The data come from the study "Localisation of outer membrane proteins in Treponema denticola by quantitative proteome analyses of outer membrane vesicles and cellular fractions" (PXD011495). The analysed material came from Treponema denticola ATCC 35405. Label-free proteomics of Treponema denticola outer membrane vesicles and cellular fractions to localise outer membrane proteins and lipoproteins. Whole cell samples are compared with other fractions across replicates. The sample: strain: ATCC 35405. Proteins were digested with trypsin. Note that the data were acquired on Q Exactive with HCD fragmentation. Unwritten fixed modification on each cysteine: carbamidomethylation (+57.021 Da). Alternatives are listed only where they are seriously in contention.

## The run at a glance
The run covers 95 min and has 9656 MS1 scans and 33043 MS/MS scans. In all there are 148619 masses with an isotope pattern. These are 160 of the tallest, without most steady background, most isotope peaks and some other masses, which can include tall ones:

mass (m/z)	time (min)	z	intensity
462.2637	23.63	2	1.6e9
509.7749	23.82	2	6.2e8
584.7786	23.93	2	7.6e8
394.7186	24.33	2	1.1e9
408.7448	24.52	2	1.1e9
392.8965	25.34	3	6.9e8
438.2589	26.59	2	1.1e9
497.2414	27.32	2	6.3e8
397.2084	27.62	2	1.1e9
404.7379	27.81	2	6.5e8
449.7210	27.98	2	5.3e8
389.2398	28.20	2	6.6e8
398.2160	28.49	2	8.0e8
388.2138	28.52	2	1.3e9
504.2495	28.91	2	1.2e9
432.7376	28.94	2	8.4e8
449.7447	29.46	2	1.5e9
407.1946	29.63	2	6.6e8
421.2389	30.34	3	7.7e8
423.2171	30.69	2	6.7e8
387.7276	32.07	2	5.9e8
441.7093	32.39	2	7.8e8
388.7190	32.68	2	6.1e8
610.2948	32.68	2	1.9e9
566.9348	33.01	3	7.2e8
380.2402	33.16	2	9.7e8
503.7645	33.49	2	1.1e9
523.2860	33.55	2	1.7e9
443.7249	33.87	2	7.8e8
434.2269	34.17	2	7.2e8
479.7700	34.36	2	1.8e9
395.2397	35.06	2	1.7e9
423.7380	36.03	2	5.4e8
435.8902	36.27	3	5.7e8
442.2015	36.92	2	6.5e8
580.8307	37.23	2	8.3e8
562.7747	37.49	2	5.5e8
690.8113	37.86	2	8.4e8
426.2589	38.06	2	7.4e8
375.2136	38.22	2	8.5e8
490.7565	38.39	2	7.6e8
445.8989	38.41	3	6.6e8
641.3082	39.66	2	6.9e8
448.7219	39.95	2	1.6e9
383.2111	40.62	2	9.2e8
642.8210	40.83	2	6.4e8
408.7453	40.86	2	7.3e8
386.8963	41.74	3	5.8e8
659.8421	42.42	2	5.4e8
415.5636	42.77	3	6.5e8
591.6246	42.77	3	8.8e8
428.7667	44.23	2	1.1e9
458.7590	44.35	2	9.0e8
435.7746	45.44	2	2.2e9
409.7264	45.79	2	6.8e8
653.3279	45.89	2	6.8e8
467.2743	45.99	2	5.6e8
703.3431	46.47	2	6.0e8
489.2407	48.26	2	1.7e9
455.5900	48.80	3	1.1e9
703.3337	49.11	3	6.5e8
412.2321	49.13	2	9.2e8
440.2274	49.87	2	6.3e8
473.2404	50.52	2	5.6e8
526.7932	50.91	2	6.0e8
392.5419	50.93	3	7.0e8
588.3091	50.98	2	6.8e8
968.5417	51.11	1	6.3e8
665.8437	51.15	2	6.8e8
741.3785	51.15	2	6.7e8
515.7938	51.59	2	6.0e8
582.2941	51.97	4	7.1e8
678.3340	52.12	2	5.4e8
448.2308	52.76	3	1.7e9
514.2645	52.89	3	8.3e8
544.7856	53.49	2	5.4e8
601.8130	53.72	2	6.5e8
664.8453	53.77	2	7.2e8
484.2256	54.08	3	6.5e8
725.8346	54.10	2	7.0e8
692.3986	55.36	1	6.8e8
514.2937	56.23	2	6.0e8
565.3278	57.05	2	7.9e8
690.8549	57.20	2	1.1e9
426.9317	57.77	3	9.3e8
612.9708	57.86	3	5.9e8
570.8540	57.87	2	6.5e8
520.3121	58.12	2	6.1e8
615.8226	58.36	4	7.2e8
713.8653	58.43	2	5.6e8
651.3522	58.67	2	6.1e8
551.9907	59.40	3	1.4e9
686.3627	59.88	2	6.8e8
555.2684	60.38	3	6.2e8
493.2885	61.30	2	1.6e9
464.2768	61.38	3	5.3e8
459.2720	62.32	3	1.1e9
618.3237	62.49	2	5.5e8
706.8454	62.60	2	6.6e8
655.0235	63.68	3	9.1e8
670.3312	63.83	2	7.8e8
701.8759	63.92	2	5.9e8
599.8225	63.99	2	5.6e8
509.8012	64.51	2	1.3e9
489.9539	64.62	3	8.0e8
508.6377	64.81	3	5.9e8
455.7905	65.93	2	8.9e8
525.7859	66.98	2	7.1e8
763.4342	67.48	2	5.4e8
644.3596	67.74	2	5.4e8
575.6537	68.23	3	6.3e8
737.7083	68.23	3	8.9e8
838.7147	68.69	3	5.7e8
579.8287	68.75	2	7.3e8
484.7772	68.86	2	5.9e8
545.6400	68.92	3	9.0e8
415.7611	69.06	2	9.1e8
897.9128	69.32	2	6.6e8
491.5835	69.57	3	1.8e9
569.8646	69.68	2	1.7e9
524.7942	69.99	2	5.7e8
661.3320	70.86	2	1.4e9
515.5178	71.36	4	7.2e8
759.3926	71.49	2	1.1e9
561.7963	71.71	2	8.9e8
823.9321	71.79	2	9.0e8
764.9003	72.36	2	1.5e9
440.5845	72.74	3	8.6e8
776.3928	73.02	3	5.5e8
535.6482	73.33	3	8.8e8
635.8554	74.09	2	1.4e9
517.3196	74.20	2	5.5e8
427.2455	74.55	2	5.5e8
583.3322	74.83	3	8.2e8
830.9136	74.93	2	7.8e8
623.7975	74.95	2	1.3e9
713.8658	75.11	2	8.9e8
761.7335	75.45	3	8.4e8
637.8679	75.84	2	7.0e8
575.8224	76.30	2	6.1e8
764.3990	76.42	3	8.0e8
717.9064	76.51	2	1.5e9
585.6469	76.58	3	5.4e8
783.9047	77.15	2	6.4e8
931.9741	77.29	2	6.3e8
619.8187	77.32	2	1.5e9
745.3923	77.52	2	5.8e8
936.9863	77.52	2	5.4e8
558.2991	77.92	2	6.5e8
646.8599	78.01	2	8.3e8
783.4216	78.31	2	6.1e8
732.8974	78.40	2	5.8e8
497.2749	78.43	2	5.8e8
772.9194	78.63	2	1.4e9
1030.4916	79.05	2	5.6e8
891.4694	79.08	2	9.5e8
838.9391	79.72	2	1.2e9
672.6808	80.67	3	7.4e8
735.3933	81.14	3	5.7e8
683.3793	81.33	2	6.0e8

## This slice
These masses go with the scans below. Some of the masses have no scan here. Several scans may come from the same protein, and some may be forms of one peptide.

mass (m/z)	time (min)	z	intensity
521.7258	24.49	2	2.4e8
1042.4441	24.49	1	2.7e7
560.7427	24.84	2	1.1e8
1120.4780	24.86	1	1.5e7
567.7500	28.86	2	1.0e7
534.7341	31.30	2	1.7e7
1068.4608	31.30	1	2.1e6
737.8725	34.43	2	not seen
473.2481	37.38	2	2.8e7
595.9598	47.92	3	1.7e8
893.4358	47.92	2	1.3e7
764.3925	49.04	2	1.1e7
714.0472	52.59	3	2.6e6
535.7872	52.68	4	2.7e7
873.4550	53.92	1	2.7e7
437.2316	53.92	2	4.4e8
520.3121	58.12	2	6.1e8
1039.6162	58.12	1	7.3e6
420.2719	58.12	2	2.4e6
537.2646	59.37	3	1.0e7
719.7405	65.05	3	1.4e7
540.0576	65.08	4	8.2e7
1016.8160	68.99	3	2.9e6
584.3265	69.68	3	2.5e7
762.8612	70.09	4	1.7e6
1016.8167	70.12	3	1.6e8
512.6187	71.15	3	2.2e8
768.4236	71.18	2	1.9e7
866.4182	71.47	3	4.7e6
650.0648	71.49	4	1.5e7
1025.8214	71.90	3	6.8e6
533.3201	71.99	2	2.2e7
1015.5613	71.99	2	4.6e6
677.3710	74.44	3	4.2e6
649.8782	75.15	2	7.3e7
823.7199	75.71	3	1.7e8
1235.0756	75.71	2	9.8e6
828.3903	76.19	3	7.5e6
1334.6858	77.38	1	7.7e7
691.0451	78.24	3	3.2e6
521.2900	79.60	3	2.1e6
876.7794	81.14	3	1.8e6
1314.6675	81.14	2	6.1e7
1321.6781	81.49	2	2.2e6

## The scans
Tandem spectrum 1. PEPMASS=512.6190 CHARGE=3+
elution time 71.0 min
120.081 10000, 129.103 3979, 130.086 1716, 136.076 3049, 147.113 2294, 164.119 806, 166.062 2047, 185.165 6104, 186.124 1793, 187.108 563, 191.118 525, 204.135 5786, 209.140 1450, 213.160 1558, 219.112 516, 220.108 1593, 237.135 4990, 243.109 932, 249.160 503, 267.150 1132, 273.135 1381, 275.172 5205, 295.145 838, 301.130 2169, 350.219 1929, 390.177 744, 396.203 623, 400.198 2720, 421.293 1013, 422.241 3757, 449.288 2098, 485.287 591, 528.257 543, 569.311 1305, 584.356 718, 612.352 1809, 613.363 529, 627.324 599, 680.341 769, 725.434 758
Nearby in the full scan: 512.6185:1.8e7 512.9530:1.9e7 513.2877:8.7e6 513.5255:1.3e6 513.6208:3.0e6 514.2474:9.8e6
Assignment: VIVHYINQFFAGK
Assignment confidence: almost certain, 99%
Competing matches: none close
From: Glycine reductase complex selenoprotein GrdB2 (grdB-2, Q73KU8)
Identified fragments:
147.113,y1
204.135,y2
275.172,y3
422.241,y4
569.311,y5
213.160,b2
449.288,b4
612.352,b5
725.434,b6
129.103,y1-H2O
130.086,y1-NH3
186.124,y2-H2O
187.108,y2-NH3
680.341,y6-NH3
185.165,a2
421.293,a4
584.356,a5
191.118,internal FA-CO
209.140,internal VH-CO
219.112,internal FA
237.135,internal VH
243.109,internal NQ
267.150,internal FF-CO
273.135,internal HY-CO
295.145,internal FF
301.130,internal HY
350.219,internal IVH
390.177,internal NQF
400.198,internal VHY
528.257,internal HYIN
120.081,F immonium
136.076,Y immonium

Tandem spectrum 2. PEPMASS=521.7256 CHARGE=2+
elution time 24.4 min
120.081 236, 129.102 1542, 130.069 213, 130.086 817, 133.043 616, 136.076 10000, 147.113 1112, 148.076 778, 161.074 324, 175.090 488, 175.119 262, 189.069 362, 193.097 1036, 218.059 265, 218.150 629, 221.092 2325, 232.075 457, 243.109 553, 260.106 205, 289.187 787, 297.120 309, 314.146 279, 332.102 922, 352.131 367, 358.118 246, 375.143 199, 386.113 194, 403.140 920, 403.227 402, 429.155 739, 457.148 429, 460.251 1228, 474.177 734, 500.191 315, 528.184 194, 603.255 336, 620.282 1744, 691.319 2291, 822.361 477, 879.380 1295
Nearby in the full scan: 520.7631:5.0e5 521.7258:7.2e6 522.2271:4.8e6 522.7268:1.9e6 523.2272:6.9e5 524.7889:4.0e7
Assignment: YGMACGNAAK
Assignment confidence: almost certain, 99%
Competing matches: none close
From: Glycine reductase complex selenoprotein GrdB2 (grdB-2, Q73KU8)
Identified fragments:
147.113,y1
218.150,y2
289.187,y3
403.227,y4
460.251,y5
620.282,y6
691.319,y7
822.361,y8
879.380,y9
221.092,b2
352.131,b3
129.102,y1-H2O
130.086,y1-NH3
603.255,y6-NH3
193.097,a2
161.074,internal GM-CO
189.069,internal GM
218.059,internal CG
232.075,internal AC
243.109,internal GNA
260.106,internal GMA
314.146,internal GNAA
332.102,internal CGN
403.140,internal ACGN
133.043,C(cam) immonium
136.076,Y immonium

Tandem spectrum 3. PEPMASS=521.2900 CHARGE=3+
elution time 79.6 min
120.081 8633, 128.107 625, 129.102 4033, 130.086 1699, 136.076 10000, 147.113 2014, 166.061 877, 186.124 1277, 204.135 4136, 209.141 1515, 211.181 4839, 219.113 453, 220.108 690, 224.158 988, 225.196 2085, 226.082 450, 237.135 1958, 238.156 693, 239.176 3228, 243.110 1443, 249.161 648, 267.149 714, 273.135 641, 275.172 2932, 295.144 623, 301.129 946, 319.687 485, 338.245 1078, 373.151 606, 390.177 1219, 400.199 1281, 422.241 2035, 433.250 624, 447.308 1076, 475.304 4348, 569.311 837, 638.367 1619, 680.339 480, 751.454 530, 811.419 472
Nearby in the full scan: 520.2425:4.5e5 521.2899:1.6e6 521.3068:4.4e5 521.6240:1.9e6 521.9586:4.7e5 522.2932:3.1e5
Compared with scan 1, this peptide measures about 26.01 Da heavier. Recurring here: scan 1's y1, y2, y3, y4 and y5. Shifted by that mass: scan 1's b2 to 239.176, b4 to 475.304, b5 to 638.367, b6 to 751.454.
Assignment: [Delta:H(2)C(2)]-VIVHYINQFFAGK
Assignment confidence: highly likely, 90%
Competing matches: none close
From: Glycine reductase complex selenoprotein GrdB2 (grdB-2, Q73KU8)
Identified fragments:
147.113,y1
204.135,y2
275.172,y3
422.241,y4
569.311,y5
811.419,y7
239.176,b2
338.245,b3
475.304,b4
238.156,b4²⁺
638.367,b5
319.687,b5²⁺
751.454,b6
433.250,b7²⁺
129.102,y1-H2O
130.086,y1-NH3
186.124,y2-H2O
680.339,y6-NH3
211.181,a2
447.308,a4
209.141,internal VH-CO
219.113,internal FA
237.135,internal VH
243.110,internal NQ
267.149,internal FF-CO
273.135,internal HY-CO
295.144,internal FF
301.129,internal HY
390.177,internal NQF
400.199,internal VHY
120.081,F immonium
136.076,Y immonium

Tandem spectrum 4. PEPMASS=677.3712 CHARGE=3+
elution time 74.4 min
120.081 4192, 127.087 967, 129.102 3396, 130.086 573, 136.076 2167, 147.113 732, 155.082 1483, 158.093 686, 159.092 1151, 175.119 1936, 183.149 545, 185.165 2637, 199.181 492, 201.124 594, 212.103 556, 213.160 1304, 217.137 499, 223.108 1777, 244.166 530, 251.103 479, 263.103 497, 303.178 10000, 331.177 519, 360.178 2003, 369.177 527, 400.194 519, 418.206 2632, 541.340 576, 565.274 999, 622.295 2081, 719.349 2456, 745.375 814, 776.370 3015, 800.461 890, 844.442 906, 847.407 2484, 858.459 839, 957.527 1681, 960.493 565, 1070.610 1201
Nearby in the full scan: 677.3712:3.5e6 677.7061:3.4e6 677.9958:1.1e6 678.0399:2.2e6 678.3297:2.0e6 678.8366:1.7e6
Assignment: VLTDTKADLLIAGPGFN[Deamidated]AGR
Assignment confidence: almost certain, 98%
Competing matches: none close
From: Glycine reductase complex selenoprotein GrdB2 (grdB-2, Q73KU8)
Identified fragments:
175.119,y1
303.178,y3
418.206,y4
565.274,y5
622.295,y6
719.349,y7
360.178,y7²⁺
776.370,y8
847.407,y9
960.493,y10
213.160,b2
844.442,b8
957.527,b9
1070.610,b10
158.093,y1-NH3
400.194,y4-H2O
185.165,a2
127.087,internal GP-CO
155.082,internal GP
212.103,internal GPG
263.103,internal FN[Deamidated]
120.081,F immonium

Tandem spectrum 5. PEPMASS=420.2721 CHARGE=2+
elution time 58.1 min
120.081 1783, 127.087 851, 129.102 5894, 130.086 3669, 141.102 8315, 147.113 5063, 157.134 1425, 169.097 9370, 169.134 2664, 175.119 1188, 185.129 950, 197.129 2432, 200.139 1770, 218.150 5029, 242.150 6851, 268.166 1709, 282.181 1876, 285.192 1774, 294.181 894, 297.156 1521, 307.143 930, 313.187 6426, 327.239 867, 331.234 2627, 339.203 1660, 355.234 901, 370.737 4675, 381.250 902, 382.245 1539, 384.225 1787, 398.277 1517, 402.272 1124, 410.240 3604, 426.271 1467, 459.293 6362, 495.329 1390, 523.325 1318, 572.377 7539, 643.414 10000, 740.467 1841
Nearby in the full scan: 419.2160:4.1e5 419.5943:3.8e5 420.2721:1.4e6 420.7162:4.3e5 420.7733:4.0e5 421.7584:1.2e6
Assignment: VPAIGALAK
Assignment confidence: almost certain, 99%
Competing matches: none close
From: Glycine reductase complex selenoprotein GrdB2 (grdB-2, Q73KU8)
Identified fragments:
147.113,y1
218.150,y2
331.234,y3
402.272,y4
459.293,y5
572.377,y6
643.414,y7
740.467,y8
370.737,y8²⁺
197.129,b2
268.166,b3
381.250,b4
129.102,y1-H2O
130.086,y1-NH3
200.139,y2-H2O
169.134,a2
141.102,internal PA-CO
157.134,internal AI-CO
169.097,internal PA
185.129,internal AI
242.150,internal AIG
282.181,internal PAI
313.187,internal AIGA
339.203,internal PAIG
355.234,internal IGAL
410.240,internal PAIGA
523.325,internal PAIGAL

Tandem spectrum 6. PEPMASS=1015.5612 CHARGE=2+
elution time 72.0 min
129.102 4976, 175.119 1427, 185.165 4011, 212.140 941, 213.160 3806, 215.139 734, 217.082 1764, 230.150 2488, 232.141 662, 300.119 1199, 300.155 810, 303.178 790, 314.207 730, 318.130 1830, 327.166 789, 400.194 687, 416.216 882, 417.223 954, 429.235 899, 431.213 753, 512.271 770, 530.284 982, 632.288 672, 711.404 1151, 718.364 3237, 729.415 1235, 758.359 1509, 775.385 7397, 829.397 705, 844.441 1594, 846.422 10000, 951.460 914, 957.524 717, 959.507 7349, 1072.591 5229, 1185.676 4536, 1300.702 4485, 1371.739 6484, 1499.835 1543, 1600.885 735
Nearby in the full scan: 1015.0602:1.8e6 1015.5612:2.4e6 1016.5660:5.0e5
Assignment: VLTDTKADLLIAGPGFNAGR at M+1
Assignment confidence: almost certain, 99%
Competing matches: none close
From: Glycine reductase complex selenoprotein GrdB2 (grdB-2, Q73KU8)
Identified fragments:
175.119,y1
232.141,y2
303.178,y3
417.223,y4
718.364,y7
775.385,y8
846.422,y9
959.507,y10
1072.591,y11
1185.676,y12
1300.702,y13
1371.739,y14
1499.835,y15
1600.885,y16
213.160,b2
314.207,b3
429.235,b4
530.284,b5
729.415,b7
844.441,b8
957.524,b9
400.194,y4-NH3
758.359,y8-NH3
829.397,y9-NH3
512.271,b5-H2O
711.404,b7-H2O
185.165,a2
212.140,internal TK-H2O
215.139,internal LT
217.082,internal TD
230.150,internal TK
300.119,internal TDT-H2O
300.155,internal ADL
318.130,internal TDT
416.216,internal DTKA
431.213,internal LTDT

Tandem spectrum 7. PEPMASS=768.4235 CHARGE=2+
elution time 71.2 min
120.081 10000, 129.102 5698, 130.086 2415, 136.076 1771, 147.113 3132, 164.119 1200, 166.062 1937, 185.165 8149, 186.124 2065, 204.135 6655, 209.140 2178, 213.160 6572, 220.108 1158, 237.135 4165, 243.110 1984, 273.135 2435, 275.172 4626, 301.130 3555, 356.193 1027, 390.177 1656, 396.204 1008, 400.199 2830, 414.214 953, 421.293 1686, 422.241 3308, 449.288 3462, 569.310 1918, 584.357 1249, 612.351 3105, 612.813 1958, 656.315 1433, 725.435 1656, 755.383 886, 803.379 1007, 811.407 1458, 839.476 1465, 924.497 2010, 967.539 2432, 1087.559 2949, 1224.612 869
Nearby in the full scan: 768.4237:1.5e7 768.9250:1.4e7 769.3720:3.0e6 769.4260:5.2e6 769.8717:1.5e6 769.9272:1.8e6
The same neutral mass as scan 1, in a different charge state and at about the same time. Recurring here: that scan's b4, b5, b6, y1, y2, y3, y4 and y5.
Assignment: VIVHYINQFFAGK
Assignment confidence: almost certain, 99%
Competing matches: none close
From: Glycine reductase complex selenoprotein GrdB2 (grdB-2, Q73KU8)
Identified fragments:
147.113,y1
204.135,y2
275.172,y3
422.241,y4
569.310,y5
811.407,y7
924.497,y8
1087.559,y9
1224.612,y10
612.813,y10²⁺
213.160,b2
449.288,b4
612.351,b5
725.435,b6
839.476,b7
967.539,b8
129.102,y1-H2O
130.086,y1-NH3
186.124,y2-H2O
185.165,a2
421.293,a4
584.357,a5
209.140,internal VH-CO
237.135,internal VH
243.110,internal NQ
273.135,internal HY-CO
301.130,internal HY
356.193,internal INQ
390.177,internal NQF
400.199,internal VHY
414.214,internal HYI
120.081,F immonium
136.076,Y immonium

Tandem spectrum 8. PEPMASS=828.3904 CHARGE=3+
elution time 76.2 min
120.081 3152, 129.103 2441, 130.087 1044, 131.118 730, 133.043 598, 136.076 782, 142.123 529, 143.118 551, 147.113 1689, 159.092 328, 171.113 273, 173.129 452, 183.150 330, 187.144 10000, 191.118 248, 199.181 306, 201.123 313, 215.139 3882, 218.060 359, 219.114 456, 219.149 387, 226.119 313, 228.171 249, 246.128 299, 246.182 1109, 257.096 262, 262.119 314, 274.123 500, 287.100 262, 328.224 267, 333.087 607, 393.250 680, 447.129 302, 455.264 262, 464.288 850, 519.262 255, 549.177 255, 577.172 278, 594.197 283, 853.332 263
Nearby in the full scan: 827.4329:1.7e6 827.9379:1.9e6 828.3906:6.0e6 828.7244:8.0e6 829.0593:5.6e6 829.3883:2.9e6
Assignment: TIICGDNFFNEHEEE[Methyl]AVAFVK
Assignment confidence: less likely, 10%
Competing matches: TIICGDNFFNE[Methyl]HEEEAVAFVK, less likely, 10%; TIICGDNFFNEHE[Methyl]EEAVAFVK, less likely, 10%; TIICGDNFFNEHEE[Methyl]EAVAFVK, less likely, 10%
From: Glycine reductase complex selenoprotein GrdB2 (grdB-2, Q73KU8), if the peptide is right
Identified fragments, taking the likeliest candidate:
147.113,y1
246.182,y2
393.250,y3
464.288,y4
215.139,b2
328.224,b3
129.103,y1-H2O
130.087,y1-NH3
228.171,y2-H2O
187.144,a2
143.118,internal AV-CO
171.113,internal AV
191.118,internal AF-CO
218.060,internal CG
219.114,internal AF
246.128,internal IC-CO
262.119,internal NF
274.123,internal IC
287.100,internal GDN
333.087,internal CGD
447.129,internal CGDN
120.081,F immonium
133.043,C(cam) immonium

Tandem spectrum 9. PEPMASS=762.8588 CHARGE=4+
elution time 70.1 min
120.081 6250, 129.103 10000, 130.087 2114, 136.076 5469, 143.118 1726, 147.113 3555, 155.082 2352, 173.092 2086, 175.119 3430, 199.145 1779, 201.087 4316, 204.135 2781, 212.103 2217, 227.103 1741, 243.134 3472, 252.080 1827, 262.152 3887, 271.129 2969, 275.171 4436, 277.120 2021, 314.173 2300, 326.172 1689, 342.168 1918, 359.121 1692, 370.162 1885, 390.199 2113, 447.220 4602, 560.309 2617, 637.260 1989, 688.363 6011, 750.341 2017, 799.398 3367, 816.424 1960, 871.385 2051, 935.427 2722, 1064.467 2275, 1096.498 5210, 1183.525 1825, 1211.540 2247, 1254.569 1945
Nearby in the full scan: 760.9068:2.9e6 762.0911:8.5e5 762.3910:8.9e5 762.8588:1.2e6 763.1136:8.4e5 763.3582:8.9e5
Assignment: GGEDMADYKPEVIDGTAGPGTGIQGALGDAGK at M+1
Assignment confidence: more likely than not, 80%
Competing matches: GGEDMADYKPEVIDGTAGPGTGIQ[Deamidated]GALGDAGK, less likely, 5%
From: Glycine reductase complex selenoprotein GrdB2 (grdB-2, Q73KU8)
Identified fragments, taking the likeliest candidate:
147.113,y1
204.135,y2
275.171,y3
390.199,y4
447.220,y5
560.309,y6
688.363,y8
816.424,y9
359.121,b4
129.103,y1-H2O
130.087,y1-NH3
799.398,y9-NH3
212.103,internal GPG
326.172,internal PEV
136.076,Y immonium

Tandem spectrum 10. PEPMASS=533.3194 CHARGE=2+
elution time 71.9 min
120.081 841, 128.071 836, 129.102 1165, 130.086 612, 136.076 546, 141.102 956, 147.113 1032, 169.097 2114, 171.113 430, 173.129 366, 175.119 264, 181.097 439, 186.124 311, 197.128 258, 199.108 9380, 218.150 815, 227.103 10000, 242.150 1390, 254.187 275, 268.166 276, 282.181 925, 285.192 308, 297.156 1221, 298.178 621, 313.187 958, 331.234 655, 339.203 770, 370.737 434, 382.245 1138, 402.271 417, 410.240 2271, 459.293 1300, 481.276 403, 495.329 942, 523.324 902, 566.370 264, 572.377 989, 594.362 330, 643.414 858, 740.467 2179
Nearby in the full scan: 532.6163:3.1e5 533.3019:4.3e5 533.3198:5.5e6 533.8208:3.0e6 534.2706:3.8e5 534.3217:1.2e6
Relative to scan 5, this peptide measures about 226.09 Da heavier. Recurring here: scan 5's y2, y3, y4, y5, y6, y7, y8 and y8²⁺.
Assignment: [Delta:H(2)C(2)]-EAVPAIGALAK
Assignment confidence: highly likely, 85%
Competing matches: none close
From: Glycine reductase complex selenoprotein GrdB2 (grdB-2, Q73KU8)
Identified fragments:
147.113,y1
218.150,y2
331.234,y3
402.271,y4
459.293,y5
572.377,y6
643.414,y7
740.467,y8
370.737,y8²⁺
227.103,b2
129.102,y1-H2O
130.086,y1-NH3
128.071,a1
199.108,a2
298.178,a3
141.102,internal PA-CO
169.097,internal PA
171.113,internal AV
197.128,internal VP
242.150,internal AIG
268.166,internal AVP
282.181,internal PAI
313.187,internal AIGA
339.203,internal AVPA
410.240,internal PAIGA
523.324,internal PAIGAL

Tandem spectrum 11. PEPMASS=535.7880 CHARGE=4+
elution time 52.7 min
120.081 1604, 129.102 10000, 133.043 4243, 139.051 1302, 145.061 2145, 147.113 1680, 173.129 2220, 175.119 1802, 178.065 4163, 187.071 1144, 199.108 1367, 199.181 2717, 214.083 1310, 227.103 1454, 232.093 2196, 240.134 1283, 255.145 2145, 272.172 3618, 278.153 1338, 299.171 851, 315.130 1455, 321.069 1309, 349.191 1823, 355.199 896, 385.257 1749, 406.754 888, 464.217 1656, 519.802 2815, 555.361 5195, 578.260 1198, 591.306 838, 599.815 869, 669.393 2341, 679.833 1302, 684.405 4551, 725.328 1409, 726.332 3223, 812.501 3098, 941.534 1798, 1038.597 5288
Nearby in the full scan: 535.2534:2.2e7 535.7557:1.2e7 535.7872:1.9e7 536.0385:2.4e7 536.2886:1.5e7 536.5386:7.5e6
Assignment: LLKGEQICCPEKEGLLPR
Assignment confidence: almost certain, 99%
Competing matches: none close
From: Glycine reductase complex selenoprotein GrdB2 (grdB-2, Q73KU8)
Identified fragments:
175.119,y1
272.172,y2
385.257,y3
555.361,y5
684.405,y6
812.501,y7
406.754,y7²⁺
941.534,y8
1038.597,y9
519.802,y9²⁺
599.815,y10²⁺
679.833,y11²⁺
669.393,b6
255.145,y2-NH3
591.306,y10-NH3²⁺
199.181,a2
187.071,internal GE
199.108,internal PE-CO
227.103,internal PE
315.130,internal GEQ
321.069,internal CC
355.199,internal PEK
133.043,C(cam) immonium

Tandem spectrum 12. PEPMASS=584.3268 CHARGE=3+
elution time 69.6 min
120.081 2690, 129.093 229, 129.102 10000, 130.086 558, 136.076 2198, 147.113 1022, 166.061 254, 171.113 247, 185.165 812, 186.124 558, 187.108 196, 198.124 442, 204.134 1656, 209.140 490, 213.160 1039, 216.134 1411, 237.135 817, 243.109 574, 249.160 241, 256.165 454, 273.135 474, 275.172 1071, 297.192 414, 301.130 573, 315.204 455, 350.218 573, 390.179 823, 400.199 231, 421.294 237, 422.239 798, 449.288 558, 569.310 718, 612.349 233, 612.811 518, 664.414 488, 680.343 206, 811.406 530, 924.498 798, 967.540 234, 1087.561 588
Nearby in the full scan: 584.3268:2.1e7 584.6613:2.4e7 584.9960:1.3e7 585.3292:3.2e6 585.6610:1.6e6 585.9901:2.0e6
Relative to scan 1, the neutral mass is about 215.12 Da heavier. The peaks in common include scan 1's y1, y2, y3, y4 and y5. Moved by the same mass: that scan's b4 to 664.414 (b6 here).
Assignment: SKVIVHYINQFFAGK
Assignment confidence: almost certain, 99%
Competing matches: none close
From: Glycine reductase complex selenoprotein GrdB2 (grdB-2, Q73KU8)
Identified fragments:
147.113,y1
204.134,y2
275.172,y3
422.239,y4
569.310,y5
811.406,y7
924.498,y8
1087.561,y9
612.811,y10²⁺
216.134,b2
315.204,b3
664.414,b6
129.102,y1-H2O
130.086,y1-NH3
186.124,y2-H2O
187.108,y2-NH3
680.343,y6-NH3
198.124,b2-H2O
297.192,b3-H2O
185.165,internal VI-CO
209.140,internal VH-CO
213.160,internal VI
237.135,internal VH
243.109,internal NQ
273.135,internal HY-CO
301.130,internal HY
350.218,internal IVH
390.179,internal NQF
400.199,internal VHY
449.288,internal VIVH
120.081,F immonium
136.076,Y immonium

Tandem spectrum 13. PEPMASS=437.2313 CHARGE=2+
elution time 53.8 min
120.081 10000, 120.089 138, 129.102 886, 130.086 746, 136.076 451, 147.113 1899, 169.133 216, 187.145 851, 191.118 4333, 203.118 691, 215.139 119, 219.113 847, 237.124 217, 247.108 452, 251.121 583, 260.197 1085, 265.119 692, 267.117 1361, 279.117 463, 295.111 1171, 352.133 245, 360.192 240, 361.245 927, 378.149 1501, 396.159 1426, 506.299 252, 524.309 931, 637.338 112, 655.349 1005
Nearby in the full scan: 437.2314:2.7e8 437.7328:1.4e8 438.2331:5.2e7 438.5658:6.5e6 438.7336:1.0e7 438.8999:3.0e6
Assignment: AFMYTIK
Assignment confidence: almost certain, 99%
Competing matches: none close
From: Glycine reductase complex selenoprotein GrdB2 (grdB-2, Q73KU8)
Identified fragments:
147.113,y1
260.197,y2
361.245,y3
524.309,y4
655.349,y5
219.113,b2
129.102,y1-H2O
130.086,y1-NH3
506.299,y4-H2O
637.338,y5-H2O
191.118,a2
187.145,internal TI-CO
215.139,internal TI
237.124,internal YT-CO
247.108,internal YT-H2O
251.121,internal FM-CO
265.119,internal YT
267.117,internal MY-CO
279.117,internal FM
295.111,internal MY
378.149,internal MYT-H2O
396.159,internal MYT
120.081,F immonium
136.076,Y immonium

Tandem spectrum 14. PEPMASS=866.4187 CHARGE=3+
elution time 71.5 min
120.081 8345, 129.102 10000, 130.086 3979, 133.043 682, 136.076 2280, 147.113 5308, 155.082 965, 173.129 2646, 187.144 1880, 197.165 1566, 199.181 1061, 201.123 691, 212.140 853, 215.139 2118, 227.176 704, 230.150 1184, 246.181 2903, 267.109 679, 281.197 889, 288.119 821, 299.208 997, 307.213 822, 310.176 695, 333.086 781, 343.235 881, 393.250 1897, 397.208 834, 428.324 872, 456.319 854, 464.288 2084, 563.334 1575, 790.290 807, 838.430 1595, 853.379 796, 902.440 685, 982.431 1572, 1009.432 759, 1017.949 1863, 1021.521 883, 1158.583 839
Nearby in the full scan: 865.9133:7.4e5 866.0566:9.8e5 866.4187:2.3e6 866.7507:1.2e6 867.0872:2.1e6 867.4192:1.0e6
Assignment: KTIICGDNFFNEHEEEAVAFVK
Assignment confidence: almost certain, 99%
Competing matches: none close
From: Glycine reductase complex selenoprotein GrdB2 (grdB-2, Q73KU8)
Identified fragments:
147.113,y1
246.181,y2
393.250,y3
464.288,y4
1021.521,y9
1158.583,y10
230.150,b2
343.235,b3
456.319,b4
902.440,b8
853.379,b14²⁺
982.431,b16²⁺
1017.949,b17²⁺
129.102,y1-H2O
130.086,y1-NH3
212.140,b2-H2O
1009.432,b17-NH3²⁺
428.324,a4
187.144,internal TI-CO
199.181,internal II-CO
215.139,internal TI
227.176,internal II
267.109,internal EH
333.086,internal CGD
120.081,F immonium
133.043,C(cam) immonium

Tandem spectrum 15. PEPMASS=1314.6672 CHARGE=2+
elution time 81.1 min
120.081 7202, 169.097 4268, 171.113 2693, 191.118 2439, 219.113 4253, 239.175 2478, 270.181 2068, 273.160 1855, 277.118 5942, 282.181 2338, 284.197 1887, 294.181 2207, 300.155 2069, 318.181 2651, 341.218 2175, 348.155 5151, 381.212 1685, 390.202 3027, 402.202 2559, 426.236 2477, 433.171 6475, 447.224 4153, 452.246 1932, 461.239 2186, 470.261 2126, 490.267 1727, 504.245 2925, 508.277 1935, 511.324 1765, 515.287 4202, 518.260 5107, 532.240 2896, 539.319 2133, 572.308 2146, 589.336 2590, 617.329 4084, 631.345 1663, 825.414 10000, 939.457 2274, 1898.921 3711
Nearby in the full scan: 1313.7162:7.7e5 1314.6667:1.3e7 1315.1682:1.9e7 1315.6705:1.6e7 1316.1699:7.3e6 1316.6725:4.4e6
Assignment: VAFELGIPAISGLYEENPGYDVFK
Assignment confidence: highly likely, 90%
Competing matches: none close
From: Glycine reductase complex selenoprotein GrdB2 (grdB-2, Q73KU8)
Identified fragments:
294.181,y2
508.277,y4
825.414,y7
939.457,y8
1898.921,y17
171.113,b2
318.181,b3
447.224,b4
617.329,b6
490.267,y4-H2O
589.336,a6
282.181,internal IPA
284.197,internal LGI
300.155,internal ELG
348.155,internal AFE
390.202,internal FEL
426.236,internal PAISG
433.171,internal PGYD
461.239,internal AFEL
532.240,internal PGYDV
539.319,internal PAISGL
120.081,F immonium

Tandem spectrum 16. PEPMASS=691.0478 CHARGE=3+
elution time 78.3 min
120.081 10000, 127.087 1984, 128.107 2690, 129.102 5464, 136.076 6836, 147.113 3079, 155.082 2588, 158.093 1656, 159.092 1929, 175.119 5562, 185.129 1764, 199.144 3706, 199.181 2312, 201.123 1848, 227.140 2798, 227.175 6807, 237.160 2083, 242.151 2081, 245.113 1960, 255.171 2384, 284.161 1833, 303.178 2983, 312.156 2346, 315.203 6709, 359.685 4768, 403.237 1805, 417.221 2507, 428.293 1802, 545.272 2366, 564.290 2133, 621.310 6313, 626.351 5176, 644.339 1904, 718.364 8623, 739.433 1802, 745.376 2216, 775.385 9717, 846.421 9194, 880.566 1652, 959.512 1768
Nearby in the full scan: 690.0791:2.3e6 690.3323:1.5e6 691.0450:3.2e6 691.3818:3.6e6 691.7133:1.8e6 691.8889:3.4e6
Assignment: [Acetyl]-VLTDTKADLLIAGPGFNAGR
Assignment confidence: highly likely, 90%
Competing matches: none close
From: Glycine reductase complex selenoprotein GrdB2 (grdB-2, Q73KU8)
Identified fragments:
175.119,y1
303.178,y3
417.221,y4
564.290,y5
621.310,y6
718.364,y7
359.685,y7²⁺
775.385,y8
846.421,y9
959.512,y10
255.171,b2
158.093,y1-NH3
237.160,b2-H2O
227.175,a2
127.087,internal GP-CO
155.082,internal GP
185.129,internal IA
242.151,internal IAG
120.081,F immonium

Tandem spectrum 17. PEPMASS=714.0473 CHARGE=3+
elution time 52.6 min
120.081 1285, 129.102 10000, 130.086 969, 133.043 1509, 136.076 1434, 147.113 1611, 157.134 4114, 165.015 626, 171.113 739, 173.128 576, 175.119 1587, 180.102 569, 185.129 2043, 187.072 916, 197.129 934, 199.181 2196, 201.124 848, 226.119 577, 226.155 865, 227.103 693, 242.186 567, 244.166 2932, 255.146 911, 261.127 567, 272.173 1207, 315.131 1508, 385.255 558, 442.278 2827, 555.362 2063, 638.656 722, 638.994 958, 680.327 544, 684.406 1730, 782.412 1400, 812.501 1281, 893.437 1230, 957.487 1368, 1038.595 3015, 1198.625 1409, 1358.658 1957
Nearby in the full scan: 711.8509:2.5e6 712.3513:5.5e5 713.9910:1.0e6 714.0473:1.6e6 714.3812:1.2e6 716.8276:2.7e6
Same neutral mass as scan 11, at another charge and at about the same time. Recurring here: that scan's y1, y2, y3, y5, y6, y7 and y9.
Assignment: LLKGEQICCPEKEGLLPR
Assignment confidence: almost certain, 99%
Competing matches: none close
From: Glycine reductase complex selenoprotein GrdB2 (grdB-2, Q73KU8)
Identified fragments:
175.119,y1
272.173,y2
385.255,y3
555.362,y5
684.406,y6
812.501,y7
1038.595,y9
1198.625,y10
1358.658,y11
893.437,y15²⁺
957.487,y16²⁺
638.656,y16³⁺
255.146,y2-NH3
199.181,a2
315.131,internal GEQ
133.043,C(cam) immonium
638.994,y16³⁺ 13C

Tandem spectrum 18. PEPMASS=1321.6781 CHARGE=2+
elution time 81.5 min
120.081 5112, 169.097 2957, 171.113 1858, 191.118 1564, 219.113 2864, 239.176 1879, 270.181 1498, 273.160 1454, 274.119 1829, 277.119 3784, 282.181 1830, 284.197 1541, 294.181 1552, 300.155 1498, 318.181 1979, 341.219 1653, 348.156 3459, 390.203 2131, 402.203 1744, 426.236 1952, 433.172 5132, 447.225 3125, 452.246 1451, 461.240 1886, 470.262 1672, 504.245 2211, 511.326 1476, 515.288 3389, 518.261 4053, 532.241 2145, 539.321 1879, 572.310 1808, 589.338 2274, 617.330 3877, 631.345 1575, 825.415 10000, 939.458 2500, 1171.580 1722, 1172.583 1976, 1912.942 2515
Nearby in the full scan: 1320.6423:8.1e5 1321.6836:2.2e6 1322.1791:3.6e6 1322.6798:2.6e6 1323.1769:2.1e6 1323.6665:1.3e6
Assignment: VAFELGIPAISGLYEE[Methyl]NPGYDVFK
Assignment confidence: less likely, 20%
Competing matches: VAFELGIPAISGLYE[Methyl]ENPGYDVFK, less likely, 15%
From: Glycine reductase complex selenoprotein GrdB2 (grdB-2, Q73KU8), if the peptide is right
Identified fragments, taking the likeliest candidate:
294.181,y2
825.415,y7
939.458,y8
1912.942,y17
171.113,b2
318.181,b3
447.225,b4
617.330,b6
589.338,a6
282.181,internal IPA
284.197,internal LGI
300.155,internal ELG
348.156,internal AFE
390.203,internal FEL
426.236,internal PAISG
433.172,internal PGYD
461.240,internal AFEL
532.241,internal PGYDV
539.321,internal PAISGL
120.081,F immonium

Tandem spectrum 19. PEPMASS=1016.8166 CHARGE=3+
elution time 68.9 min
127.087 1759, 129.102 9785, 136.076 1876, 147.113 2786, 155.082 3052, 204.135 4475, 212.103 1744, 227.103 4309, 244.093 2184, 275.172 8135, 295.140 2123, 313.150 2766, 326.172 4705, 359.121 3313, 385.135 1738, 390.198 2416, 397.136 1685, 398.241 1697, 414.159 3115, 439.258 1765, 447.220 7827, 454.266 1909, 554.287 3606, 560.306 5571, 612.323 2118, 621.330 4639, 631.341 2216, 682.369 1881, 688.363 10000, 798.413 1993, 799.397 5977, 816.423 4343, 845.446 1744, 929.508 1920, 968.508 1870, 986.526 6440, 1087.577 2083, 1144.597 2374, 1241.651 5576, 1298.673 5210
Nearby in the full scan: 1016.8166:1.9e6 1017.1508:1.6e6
Assignment: GGEDMADYKPEVIDGTAGPGTGIQGALGDAGK at M+1
Assignment confidence: almost certain, 99%
Competing matches: none close
From: Glycine reductase complex selenoprotein GrdB2 (grdB-2, Q73KU8)
Identified fragments:
147.113,y1
204.135,y2
275.172,y3
390.198,y4
447.220,y5
560.306,y6
631.341,y7
688.363,y8
816.423,y9
929.508,y10
986.526,y11
1087.577,y12
1144.597,y13
1241.651,y14
621.330,y14²⁺
1298.673,y15
244.093,b3
359.121,b4
129.102,y1-H2O
798.413,y9-H2O
799.397,y9-NH3
612.323,y14-H2O²⁺
127.087,internal GP-CO
155.082,internal GP
212.103,internal GPG
227.103,internal PE
313.150,internal GPGT
326.172,internal PEV
439.258,internal PEVI
454.266,internal KPEV
554.287,internal PEVID
136.076,Y immonium

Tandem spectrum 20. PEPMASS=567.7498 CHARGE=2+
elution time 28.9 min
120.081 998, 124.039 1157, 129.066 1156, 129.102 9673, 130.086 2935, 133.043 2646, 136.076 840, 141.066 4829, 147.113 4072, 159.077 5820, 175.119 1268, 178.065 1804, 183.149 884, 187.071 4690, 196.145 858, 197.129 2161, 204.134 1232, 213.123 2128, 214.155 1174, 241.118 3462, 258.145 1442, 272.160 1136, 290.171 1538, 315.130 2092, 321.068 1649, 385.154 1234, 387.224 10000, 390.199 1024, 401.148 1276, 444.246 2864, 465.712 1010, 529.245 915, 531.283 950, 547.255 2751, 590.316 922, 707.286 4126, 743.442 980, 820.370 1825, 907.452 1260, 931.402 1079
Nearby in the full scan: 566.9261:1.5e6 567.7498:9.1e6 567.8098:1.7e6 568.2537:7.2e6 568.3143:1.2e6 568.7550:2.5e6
Assignment: GEQICCPE[Methyl]K
Assignment confidence: highly likely, 90%
Competing matches: none close
From: Glycine reductase complex selenoprotein GrdB2 (grdB-2, Q73KU8)
Identified fragments:
147.113,y1
290.171,y2
387.224,y3
547.255,y4
707.286,y5
820.370,y6
187.071,b2
315.130,b3
129.102,y1-H2O
130.086,y1-NH3
272.160,y2-H2O
529.245,y4-H2O
931.402,y7-NH3
465.712,y7-H2O²⁺
159.077,a2
213.123,internal PE[Methyl]-CO
241.118,internal PE[Methyl]
321.068,internal CC
401.148,internal CPE[Methyl]
133.043,C(cam) immonium

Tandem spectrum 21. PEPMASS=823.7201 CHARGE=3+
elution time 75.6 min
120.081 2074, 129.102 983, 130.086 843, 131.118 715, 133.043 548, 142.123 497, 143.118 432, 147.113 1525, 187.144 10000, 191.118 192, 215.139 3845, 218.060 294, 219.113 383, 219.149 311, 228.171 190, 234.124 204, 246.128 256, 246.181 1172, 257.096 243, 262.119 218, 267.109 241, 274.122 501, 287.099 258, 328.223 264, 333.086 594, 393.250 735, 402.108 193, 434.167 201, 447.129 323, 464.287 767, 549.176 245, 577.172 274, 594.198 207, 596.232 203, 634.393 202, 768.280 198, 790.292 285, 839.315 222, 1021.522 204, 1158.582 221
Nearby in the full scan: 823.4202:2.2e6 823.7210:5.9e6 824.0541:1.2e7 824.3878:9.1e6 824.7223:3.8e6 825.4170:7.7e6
Against scan 14, this peptide measures about 128.10 Da lighter. Recurring here: that scan's y1, y2, y3, y4, y9 and y10. Shifted by that mass: that scan's b3 to 215.139 (b2 here), b4 to 328.223 (b3 here).
Assignment: TIICGDNFFNEHEEEAVAFVK
Assignment confidence: highly likely, 90%
Competing matches: none close
From: Glycine reductase complex selenoprotein GrdB2 (grdB-2, Q73KU8)
Identified fragments:
147.113,y1
246.181,y2
393.250,y3
464.287,y4
634.393,y6
1021.522,y9
1158.582,y10
215.139,b2
328.223,b3
129.102,y1-H2O
130.086,y1-NH3
228.171,y2-H2O
187.144,a2
191.118,internal AF-CO
218.060,internal CG
219.113,internal AF
234.124,internal NF-CO
246.128,internal IC-CO
262.119,internal NF
267.109,internal EH
274.122,internal IC
287.099,internal GDN
333.086,internal CGD
434.167,internal GDNF
447.129,internal CGDN
120.081,F immonium
133.043,C(cam) immonium

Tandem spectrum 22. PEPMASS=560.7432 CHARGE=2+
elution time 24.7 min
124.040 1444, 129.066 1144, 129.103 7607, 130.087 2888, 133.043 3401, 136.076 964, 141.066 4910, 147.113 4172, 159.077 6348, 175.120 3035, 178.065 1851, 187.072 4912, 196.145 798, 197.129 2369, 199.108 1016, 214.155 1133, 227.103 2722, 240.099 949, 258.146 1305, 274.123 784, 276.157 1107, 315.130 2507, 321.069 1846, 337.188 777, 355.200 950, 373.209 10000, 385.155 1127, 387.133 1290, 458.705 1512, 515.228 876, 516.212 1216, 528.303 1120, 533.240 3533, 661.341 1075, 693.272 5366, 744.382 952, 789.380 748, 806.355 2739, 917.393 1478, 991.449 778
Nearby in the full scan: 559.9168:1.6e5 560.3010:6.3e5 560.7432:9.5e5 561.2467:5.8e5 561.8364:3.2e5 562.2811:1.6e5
Against scan 20, the neutral mass is about 14.01 Da lighter. Recurring here: scan 20's b2, b3 and y1. Shifted by that mass: scan 20's y2 to 276.157, y3 to 373.209, y4 to 533.240, y5 to 693.272, y6 to 806.355.
Assignment: GEQICCPEK
Assignment confidence: almost certain, 99%
Competing matches: none close
From: Glycine reductase complex selenoprotein GrdB2 (grdB-2, Q73KU8)
Identified fragments:
147.113,y1
276.157,y2
373.209,y3
533.240,y4
693.272,y5
806.355,y6
187.072,b2
315.130,b3
129.103,y1-H2O
130.087,y1-NH3
258.146,y2-H2O
355.200,y3-H2O
515.228,y4-H2O
516.212,y4-NH3
917.393,y7-NH3
458.705,y7-H2O²⁺
159.077,a2
199.108,internal PE-CO
227.103,internal PE
274.123,internal IC
321.069,internal CC
387.133,internal CPE
133.043,C(cam) immonium

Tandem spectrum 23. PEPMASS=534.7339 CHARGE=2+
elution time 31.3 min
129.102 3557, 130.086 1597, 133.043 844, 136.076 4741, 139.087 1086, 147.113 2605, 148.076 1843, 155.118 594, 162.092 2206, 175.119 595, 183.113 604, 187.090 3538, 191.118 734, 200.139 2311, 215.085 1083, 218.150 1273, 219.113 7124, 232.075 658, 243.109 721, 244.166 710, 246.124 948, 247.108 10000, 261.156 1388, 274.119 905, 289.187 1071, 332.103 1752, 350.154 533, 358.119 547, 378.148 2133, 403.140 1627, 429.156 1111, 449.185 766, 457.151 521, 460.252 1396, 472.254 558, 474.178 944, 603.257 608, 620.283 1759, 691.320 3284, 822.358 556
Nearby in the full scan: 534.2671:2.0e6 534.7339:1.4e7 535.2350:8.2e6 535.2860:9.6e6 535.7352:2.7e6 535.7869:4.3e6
Relative to scan 2, the neutral mass is about 26.02 Da heavier. The peaks in common include that scan's y1, y2, y3, y5, y6, y7 and y8. Shifted by that mass: that scan's b2 to 247.108, b3 to 378.148.
Assignment: [Delta:H(2)C(2)]-YGMACGNAAK
Assignment confidence: highly likely, 90%
Competing matches: none close
From: Glycine reductase complex selenoprotein GrdB2 (grdB-2, Q73KU8)
Identified fragments:
147.113,y1
218.150,y2
289.187,y3
460.252,y5
620.283,y6
691.320,y7
822.358,y8
247.108,b2
378.148,b3
449.185,b4
129.102,y1-H2O
130.086,y1-NH3
200.139,y2-H2O
603.257,y6-NH3
162.092,a1
219.113,a2
350.154,a3
232.075,internal AC
243.109,internal GNA
332.103,internal CGN
403.140,internal ACGN
133.043,C(cam) immonium
136.076,Y immonium

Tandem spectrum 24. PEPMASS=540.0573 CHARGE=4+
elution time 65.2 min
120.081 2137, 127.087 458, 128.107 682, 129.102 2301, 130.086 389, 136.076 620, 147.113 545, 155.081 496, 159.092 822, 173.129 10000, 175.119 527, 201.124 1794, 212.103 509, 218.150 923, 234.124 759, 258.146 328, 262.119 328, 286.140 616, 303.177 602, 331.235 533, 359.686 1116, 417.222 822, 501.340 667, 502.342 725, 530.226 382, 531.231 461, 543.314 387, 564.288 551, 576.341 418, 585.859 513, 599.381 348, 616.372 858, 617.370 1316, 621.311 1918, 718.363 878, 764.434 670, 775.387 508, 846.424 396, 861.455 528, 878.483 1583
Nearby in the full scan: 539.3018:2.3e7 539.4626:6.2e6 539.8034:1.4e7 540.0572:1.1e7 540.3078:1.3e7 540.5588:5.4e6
Against scan 16, this peptide measures about 86.08 Da heavier. The peaks in common include scan 16's y3, y4, y5, y6, y7, y7²⁺, y8 and y9.
Assignment: KVLTDTKADLLIAGPGFNAGR
Assignment confidence: highly likely, 90%
Competing matches: none close
From: Glycine reductase complex selenoprotein GrdB2 (grdB-2, Q73KU8)
Identified fragments:
175.119,y1
303.177,y3
417.222,y4
564.288,y5
621.311,y6
718.363,y7
359.686,y7²⁺
775.387,y8
846.424,y9
543.314,b10²⁺
212.103,internal GPG
120.081,F immonium

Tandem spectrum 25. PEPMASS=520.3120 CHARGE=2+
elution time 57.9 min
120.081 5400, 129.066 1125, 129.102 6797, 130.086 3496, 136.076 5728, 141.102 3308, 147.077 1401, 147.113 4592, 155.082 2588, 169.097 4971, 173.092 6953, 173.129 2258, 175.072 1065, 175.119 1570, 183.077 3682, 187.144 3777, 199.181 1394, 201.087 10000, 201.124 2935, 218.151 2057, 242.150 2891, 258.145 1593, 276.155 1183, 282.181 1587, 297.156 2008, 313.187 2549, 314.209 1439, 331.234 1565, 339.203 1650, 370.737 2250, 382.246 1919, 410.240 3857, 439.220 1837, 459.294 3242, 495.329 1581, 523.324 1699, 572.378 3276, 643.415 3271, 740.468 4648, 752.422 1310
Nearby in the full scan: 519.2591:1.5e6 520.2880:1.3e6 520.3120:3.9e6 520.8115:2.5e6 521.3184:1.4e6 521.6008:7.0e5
Against scan 10, the neutral mass is about 26.01 Da lighter. The peaks in common include scan 10's y1, y2, y3, y5, y6, y7, y8 and y8²⁺. Shifted by that mass: that scan's b2 to 201.087.
Assignment: EAVPAIGALAK
Assignment confidence: almost certain, 99%
Competing matches: none close
From: Glycine reductase complex selenoprotein GrdB2 (grdB-2, Q73KU8)
Identified fragments:
147.113,y1
218.151,y2
331.234,y3
459.294,y5
572.378,y6
643.415,y7
740.468,y8
370.737,y8²⁺
201.087,b2
129.102,y1-H2O
130.086,y1-NH3
201.124,y2-NH3
314.209,y3-NH3
183.077,b2-H2O
173.092,a2
129.066,internal GA
141.102,internal PA-CO
169.097,internal PA
242.150,internal AIG
282.181,internal PAI
313.187,internal AIGA
339.203,internal AVPA
410.240,internal PAIGA
523.324,internal PAIGAL

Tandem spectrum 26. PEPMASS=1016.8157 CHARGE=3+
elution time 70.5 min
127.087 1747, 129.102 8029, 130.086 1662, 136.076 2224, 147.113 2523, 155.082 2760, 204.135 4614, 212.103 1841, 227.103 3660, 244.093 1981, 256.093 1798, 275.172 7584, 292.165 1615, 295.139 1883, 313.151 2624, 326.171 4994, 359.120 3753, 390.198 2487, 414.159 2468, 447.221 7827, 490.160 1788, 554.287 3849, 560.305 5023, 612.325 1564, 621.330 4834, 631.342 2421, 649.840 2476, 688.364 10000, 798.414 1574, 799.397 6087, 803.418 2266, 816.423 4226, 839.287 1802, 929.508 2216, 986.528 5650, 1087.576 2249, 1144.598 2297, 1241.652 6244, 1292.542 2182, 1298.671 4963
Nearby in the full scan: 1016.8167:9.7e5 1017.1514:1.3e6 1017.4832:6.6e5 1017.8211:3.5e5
Assignment: GGEDMADYKPEVIDGTAGPGTGIQGALGDAGK at M+1
Assignment confidence: almost certain, 99%
Competing matches: none close
From: Glycine reductase complex selenoprotein GrdB2 (grdB-2, Q73KU8)
Identified fragments:
147.113,y1
204.135,y2
275.172,y3
390.198,y4
447.221,y5
560.305,y6
631.342,y7
688.364,y8
816.423,y9
929.508,y10
986.528,y11
1087.576,y12
1144.598,y13
1241.652,y14
621.330,y14²⁺
1298.671,y15
649.840,y15²⁺
244.093,b3
359.120,b4
490.160,b5
839.287,b8
1292.542,b12
129.102,y1-H2O
130.086,y1-NH3
798.414,y9-H2O
799.397,y9-NH3
612.325,y14-H2O²⁺
127.087,internal GP-CO
155.082,internal GP
212.103,internal GPG
227.103,internal PE
292.165,internal YK
313.151,internal GPGT
326.171,internal PEV
136.076,Y immonium

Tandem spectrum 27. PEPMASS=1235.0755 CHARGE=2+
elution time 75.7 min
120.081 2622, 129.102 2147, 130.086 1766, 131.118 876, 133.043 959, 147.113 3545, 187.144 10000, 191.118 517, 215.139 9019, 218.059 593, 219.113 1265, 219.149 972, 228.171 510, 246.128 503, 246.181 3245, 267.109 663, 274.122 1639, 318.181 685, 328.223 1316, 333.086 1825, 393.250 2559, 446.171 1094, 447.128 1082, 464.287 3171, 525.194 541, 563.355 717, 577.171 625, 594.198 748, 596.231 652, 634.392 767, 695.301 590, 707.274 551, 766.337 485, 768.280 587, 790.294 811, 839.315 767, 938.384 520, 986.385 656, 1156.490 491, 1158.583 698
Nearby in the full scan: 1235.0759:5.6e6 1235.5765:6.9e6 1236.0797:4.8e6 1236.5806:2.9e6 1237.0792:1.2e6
The same neutral mass as scan 21, in a different charge state and at about the same time. Shared peaks include that scan's b2, b3, y1, y2, y3, y4, y6 and y10.
Assignment: TIICGDNFFNEHEEEAVAFVK
Assignment confidence: highly likely, 90%
Competing matches: none close
From: Glycine reductase complex selenoprotein GrdB2 (grdB-2, Q73KU8)
Identified fragments:
147.113,y1
246.181,y2
393.250,y3
464.287,y4
563.355,y5
634.392,y6
1158.583,y10
215.139,b2
328.223,b3
129.102,y1-H2O
130.086,y1-NH3
228.171,y2-H2O
187.144,a2
191.118,internal AF-CO
218.059,internal CG
219.113,internal AF
246.128,internal IC-CO
267.109,internal EH
274.122,internal IC
318.181,internal VAF
333.086,internal CGD
446.171,internal ICGD
447.128,internal CGDN
525.194,internal EHEE
120.081,F immonium
133.043,C(cam) immonium

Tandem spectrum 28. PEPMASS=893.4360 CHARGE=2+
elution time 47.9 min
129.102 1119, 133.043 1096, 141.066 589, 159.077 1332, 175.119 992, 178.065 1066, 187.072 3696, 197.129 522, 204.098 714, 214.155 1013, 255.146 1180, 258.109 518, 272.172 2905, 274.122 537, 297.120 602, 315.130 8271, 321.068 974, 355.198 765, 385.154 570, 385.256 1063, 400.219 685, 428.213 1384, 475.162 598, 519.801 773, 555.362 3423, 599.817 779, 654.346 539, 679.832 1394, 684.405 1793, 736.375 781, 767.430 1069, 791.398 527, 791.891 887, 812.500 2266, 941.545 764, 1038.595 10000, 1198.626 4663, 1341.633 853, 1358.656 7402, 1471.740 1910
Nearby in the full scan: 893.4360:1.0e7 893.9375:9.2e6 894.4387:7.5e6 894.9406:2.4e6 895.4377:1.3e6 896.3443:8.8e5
Relative to scan 17, the neutral mass is about 354.26 Da lighter. Shared peaks include scan 17's y2, y3, y5, y6, y7, y9, y10 and y11.
Assignment: GEQICCPEKEGLLPR
Assignment confidence: almost certain, 99%
Competing matches: none close
From: Glycine reductase complex selenoprotein GrdB2 (grdB-2, Q73KU8)
Identified fragments:
175.119,y1
272.172,y2
385.256,y3
555.362,y5
684.405,y6
812.500,y7
941.545,y8
1038.595,y9
519.801,y9²⁺
1198.626,y10
599.817,y10²⁺
1358.656,y11
679.832,y11²⁺
1471.740,y12
736.375,y12²⁺
187.072,b2
315.130,b3
428.213,b4
255.146,y2-NH3
1341.633,y11-NH3
791.398,y13-H2O²⁺
791.891,y13-NH3²⁺
297.120,b3-H2O
159.077,a2
400.219,a4
258.109,internal EQ
274.122,internal IC
321.068,internal CC
355.198,internal PEK
654.346,internal PEKEGL
133.043,C(cam) immonium

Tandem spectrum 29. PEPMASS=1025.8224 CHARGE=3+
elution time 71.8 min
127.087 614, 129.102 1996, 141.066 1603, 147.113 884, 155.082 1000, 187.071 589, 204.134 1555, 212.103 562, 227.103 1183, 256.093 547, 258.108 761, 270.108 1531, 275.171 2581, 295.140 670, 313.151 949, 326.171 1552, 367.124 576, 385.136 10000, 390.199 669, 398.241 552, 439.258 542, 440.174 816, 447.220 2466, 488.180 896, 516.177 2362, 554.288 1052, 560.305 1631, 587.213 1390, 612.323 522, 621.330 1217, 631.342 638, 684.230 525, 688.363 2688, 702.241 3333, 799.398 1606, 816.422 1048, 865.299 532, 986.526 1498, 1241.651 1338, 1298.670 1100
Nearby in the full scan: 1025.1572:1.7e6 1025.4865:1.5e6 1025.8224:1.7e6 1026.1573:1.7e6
Assignment: no confident match

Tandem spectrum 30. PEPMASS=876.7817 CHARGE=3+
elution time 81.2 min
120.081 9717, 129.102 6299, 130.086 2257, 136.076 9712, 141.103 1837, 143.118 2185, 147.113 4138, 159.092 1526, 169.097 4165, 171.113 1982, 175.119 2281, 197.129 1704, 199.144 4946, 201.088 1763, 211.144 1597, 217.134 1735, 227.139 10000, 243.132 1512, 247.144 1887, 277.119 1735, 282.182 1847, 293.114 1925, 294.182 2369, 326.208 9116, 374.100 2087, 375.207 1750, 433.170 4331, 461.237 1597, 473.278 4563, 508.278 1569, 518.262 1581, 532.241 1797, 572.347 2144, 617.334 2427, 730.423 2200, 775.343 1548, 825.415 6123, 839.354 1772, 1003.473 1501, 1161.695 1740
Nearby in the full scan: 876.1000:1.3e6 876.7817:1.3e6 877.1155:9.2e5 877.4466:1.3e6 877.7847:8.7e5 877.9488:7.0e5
The same neutral mass as scan 15, in a different charge state and at about the same time. Recurring here: that scan's b2, b6, y2, y4 and y7.
Assignment: VAFELGIPAISGLYEENPGYDVFK
Assignment confidence: highly likely, 90%
Competing matches: none close
From: Glycine reductase complex selenoprotein GrdB2 (grdB-2, Q73KU8)
Identified fragments:
147.113,y1
294.182,y2
197.129,y3²⁺
508.278,y4
825.415,y7
171.113,b2
617.334,b6
129.102,y1-H2O
130.086,y1-NH3
143.118,a2
282.182,internal IPA
433.170,internal PGYD
461.237,internal AFEL
532.241,internal PGYDV
120.081,F immonium
136.076,Y immonium

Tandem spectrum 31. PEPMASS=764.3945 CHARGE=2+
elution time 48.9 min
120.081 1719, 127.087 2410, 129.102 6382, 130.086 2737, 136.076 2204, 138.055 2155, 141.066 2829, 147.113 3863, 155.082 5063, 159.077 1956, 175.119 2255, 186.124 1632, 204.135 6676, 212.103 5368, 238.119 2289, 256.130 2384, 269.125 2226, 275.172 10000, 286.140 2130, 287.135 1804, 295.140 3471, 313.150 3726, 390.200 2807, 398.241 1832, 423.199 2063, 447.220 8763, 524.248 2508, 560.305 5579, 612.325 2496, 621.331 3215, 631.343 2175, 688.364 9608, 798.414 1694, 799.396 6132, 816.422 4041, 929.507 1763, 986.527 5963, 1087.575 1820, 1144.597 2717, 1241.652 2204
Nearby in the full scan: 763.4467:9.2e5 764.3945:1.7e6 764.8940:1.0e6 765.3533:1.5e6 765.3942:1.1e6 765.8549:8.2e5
Assignment: GTAGPGTGIQGALGDAGK
Assignment confidence: almost certain, 99%
Competing matches: none close
From: Glycine reductase complex selenoprotein GrdB2 (grdB-2, Q73KU8)
Identified fragments:
147.113,y1
204.135,y2
275.172,y3
390.200,y4
447.220,y5
560.305,y6
631.343,y7
688.364,y8
816.422,y9
929.507,y10
986.527,y11
1087.575,y12
1144.597,y13
1241.652,y14
621.331,y14²⁺
159.077,b2
287.135,b4
129.102,y1-H2O
130.086,y1-NH3
186.124,y2-H2O
798.414,y9-H2O
799.396,y9-NH3
612.325,y14-H2O²⁺
141.066,b2-H2O
212.103,b3-H2O
269.125,b4-H2O
423.199,b6-H2O
524.248,b7-H2O
127.087,internal GP-CO
155.082,internal GP
238.119,internal PGT-H2O
256.130,internal PGT
286.140,internal LGD
313.150,internal GPGT

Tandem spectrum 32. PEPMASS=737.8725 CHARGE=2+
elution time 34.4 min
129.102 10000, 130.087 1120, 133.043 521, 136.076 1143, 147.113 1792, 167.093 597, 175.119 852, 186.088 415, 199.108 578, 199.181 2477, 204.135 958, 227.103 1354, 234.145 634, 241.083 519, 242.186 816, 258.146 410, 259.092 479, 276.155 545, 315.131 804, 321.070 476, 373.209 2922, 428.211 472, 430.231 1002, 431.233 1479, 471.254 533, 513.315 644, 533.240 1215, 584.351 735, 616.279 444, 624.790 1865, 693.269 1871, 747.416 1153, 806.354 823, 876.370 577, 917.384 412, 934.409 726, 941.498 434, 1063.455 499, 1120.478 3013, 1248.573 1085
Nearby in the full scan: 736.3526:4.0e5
Compared with scan 22, the neutral mass is about 354.26 Da heavier. Shared peaks include that scan's y1, y2, y3, y4, y5 and y6.
Assignment: LLKGEQICCPEK
Assignment confidence: almost certain, 99%
Competing matches: none close
From: Glycine reductase complex selenoprotein GrdB2 (grdB-2, Q73KU8)
Identified fragments:
147.113,y1
276.155,y2
373.209,y3
533.240,y4
693.269,y5
806.354,y6
934.409,y7
1063.455,y8
1120.478,y9
1248.573,y10
624.790,y10²⁺
129.102,y1-H2O
130.087,y1-NH3
258.146,y2-H2O
917.384,y7-NH3
616.279,y10-NH3²⁺
199.181,a2
199.108,internal PE-CO
227.103,internal PE
242.186,internal LK
315.131,internal GEQ
321.070,internal CC
428.211,internal GEQI
133.043,C(cam) immonium

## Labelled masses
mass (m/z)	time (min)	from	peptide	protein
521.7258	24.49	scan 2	YGMACGNAAK	grdB-2
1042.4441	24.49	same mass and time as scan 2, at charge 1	YGMACGNAAK	grdB-2
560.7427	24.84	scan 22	GEQICCPEK	grdB-2
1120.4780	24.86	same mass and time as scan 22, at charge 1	GEQICCPEK	grdB-2
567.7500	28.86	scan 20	GEQICCPE[Methyl]K	grdB-2
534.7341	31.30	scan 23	[Delta:H(2)C(2)]-YGMACGNAAK	grdB-2
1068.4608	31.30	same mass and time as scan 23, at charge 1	[Delta:H(2)C(2)]-YGMACGNAAK	grdB-2
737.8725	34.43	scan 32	LLKGEQICCPEK	grdB-2
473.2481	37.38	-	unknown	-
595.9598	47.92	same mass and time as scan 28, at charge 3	GEQICCPEKEGLLPR	grdB-2
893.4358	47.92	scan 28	GEQICCPEKEGLLPR	grdB-2
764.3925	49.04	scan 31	GTAGPGTGIQGALGDAGK	grdB-2
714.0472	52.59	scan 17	LLKGEQICCPEKEGLLPR	grdB-2
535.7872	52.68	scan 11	LLKGEQICCPEKEGLLPR	grdB-2
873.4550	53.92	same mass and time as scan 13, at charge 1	AFMYTIK	grdB-2
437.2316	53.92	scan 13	AFMYTIK	grdB-2
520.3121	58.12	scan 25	EAVPAIGALAK	grdB-2
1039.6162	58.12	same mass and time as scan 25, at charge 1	EAVPAIGALAK	grdB-2
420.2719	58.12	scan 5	VPAIGALAK	grdB-2
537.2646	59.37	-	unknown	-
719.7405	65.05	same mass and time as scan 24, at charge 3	KVLTDTKADLLIAGPGFNAGR	grdB-2
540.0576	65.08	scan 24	KVLTDTKADLLIAGPGFNAGR	grdB-2
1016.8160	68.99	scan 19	GGEDMADYKPEVIDGTAGPGTGIQGALGDAGK at M+1	grdB-2
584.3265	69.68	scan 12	SKVIVHYINQFFAGK	grdB-2
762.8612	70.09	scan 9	GGEDMADYKPEVIDGTAGPGTGIQGALGDAGK at M+1 (uncertain)	grdB-2
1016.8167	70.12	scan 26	GGEDMADYKPEVIDGTAGPGTGIQGALGDAGK at M+1	grdB-2
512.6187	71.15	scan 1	VIVHYINQFFAGK	grdB-2
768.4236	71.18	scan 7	VIVHYINQFFAGK	grdB-2
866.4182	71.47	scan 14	KTIICGDNFFNEHEEEAVAFVK	grdB-2
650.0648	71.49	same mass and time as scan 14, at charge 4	KTIICGDNFFNEHEEEAVAFVK	grdB-2
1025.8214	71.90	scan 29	unknown	-
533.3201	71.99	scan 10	[Delta:H(2)C(2)]-EAVPAIGALAK	grdB-2
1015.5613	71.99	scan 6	VLTDTKADLLIAGPGFNAGR at M+1	grdB-2
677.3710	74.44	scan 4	VLTDTKADLLIAGPGFN[Deamidated]AGR	grdB-2
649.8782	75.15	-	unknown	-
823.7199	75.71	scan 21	TIICGDNFFNEHEEEAVAFVK	grdB-2
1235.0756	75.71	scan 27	TIICGDNFFNEHEEEAVAFVK	grdB-2
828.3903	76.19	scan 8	TIICGDNFFNEHEEE[Methyl]AVAFVK (only a guess)	grdB-2, if the peptide is right
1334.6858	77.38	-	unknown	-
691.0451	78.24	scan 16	[Acetyl]-VLTDTKADLLIAGPGFNAGR	grdB-2
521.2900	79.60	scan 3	[Delta:H(2)C(2)]-VIVHYINQFFAGK	grdB-2
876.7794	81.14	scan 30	VAFELGIPAISGLYEENPGYDVFK	grdB-2
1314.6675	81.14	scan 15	VAFELGIPAISGLYEENPGYDVFK	grdB-2
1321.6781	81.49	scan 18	VAFELGIPAISGLYEE[Methyl]NPGYDVFK (only a guess)	grdB-2, if the peptide is right

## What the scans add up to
- Scans 1, 2, 3, 4, 5, 6, 7, 9, 10, 11, 12, 13, 14, 15, 16, 17, 19, 20, 21, 22, 23, 24, 25, 26, 27, 28, 30, 31 and 32: 17 peptides of Glycine reductase complex selenoprotein GrdB2 (grdB-2, Q73KU8). These scans cover residues 2-48, 51-134, 144-154 and 156-173 of its 431 residues. Scans 8 and 18 may belong here too.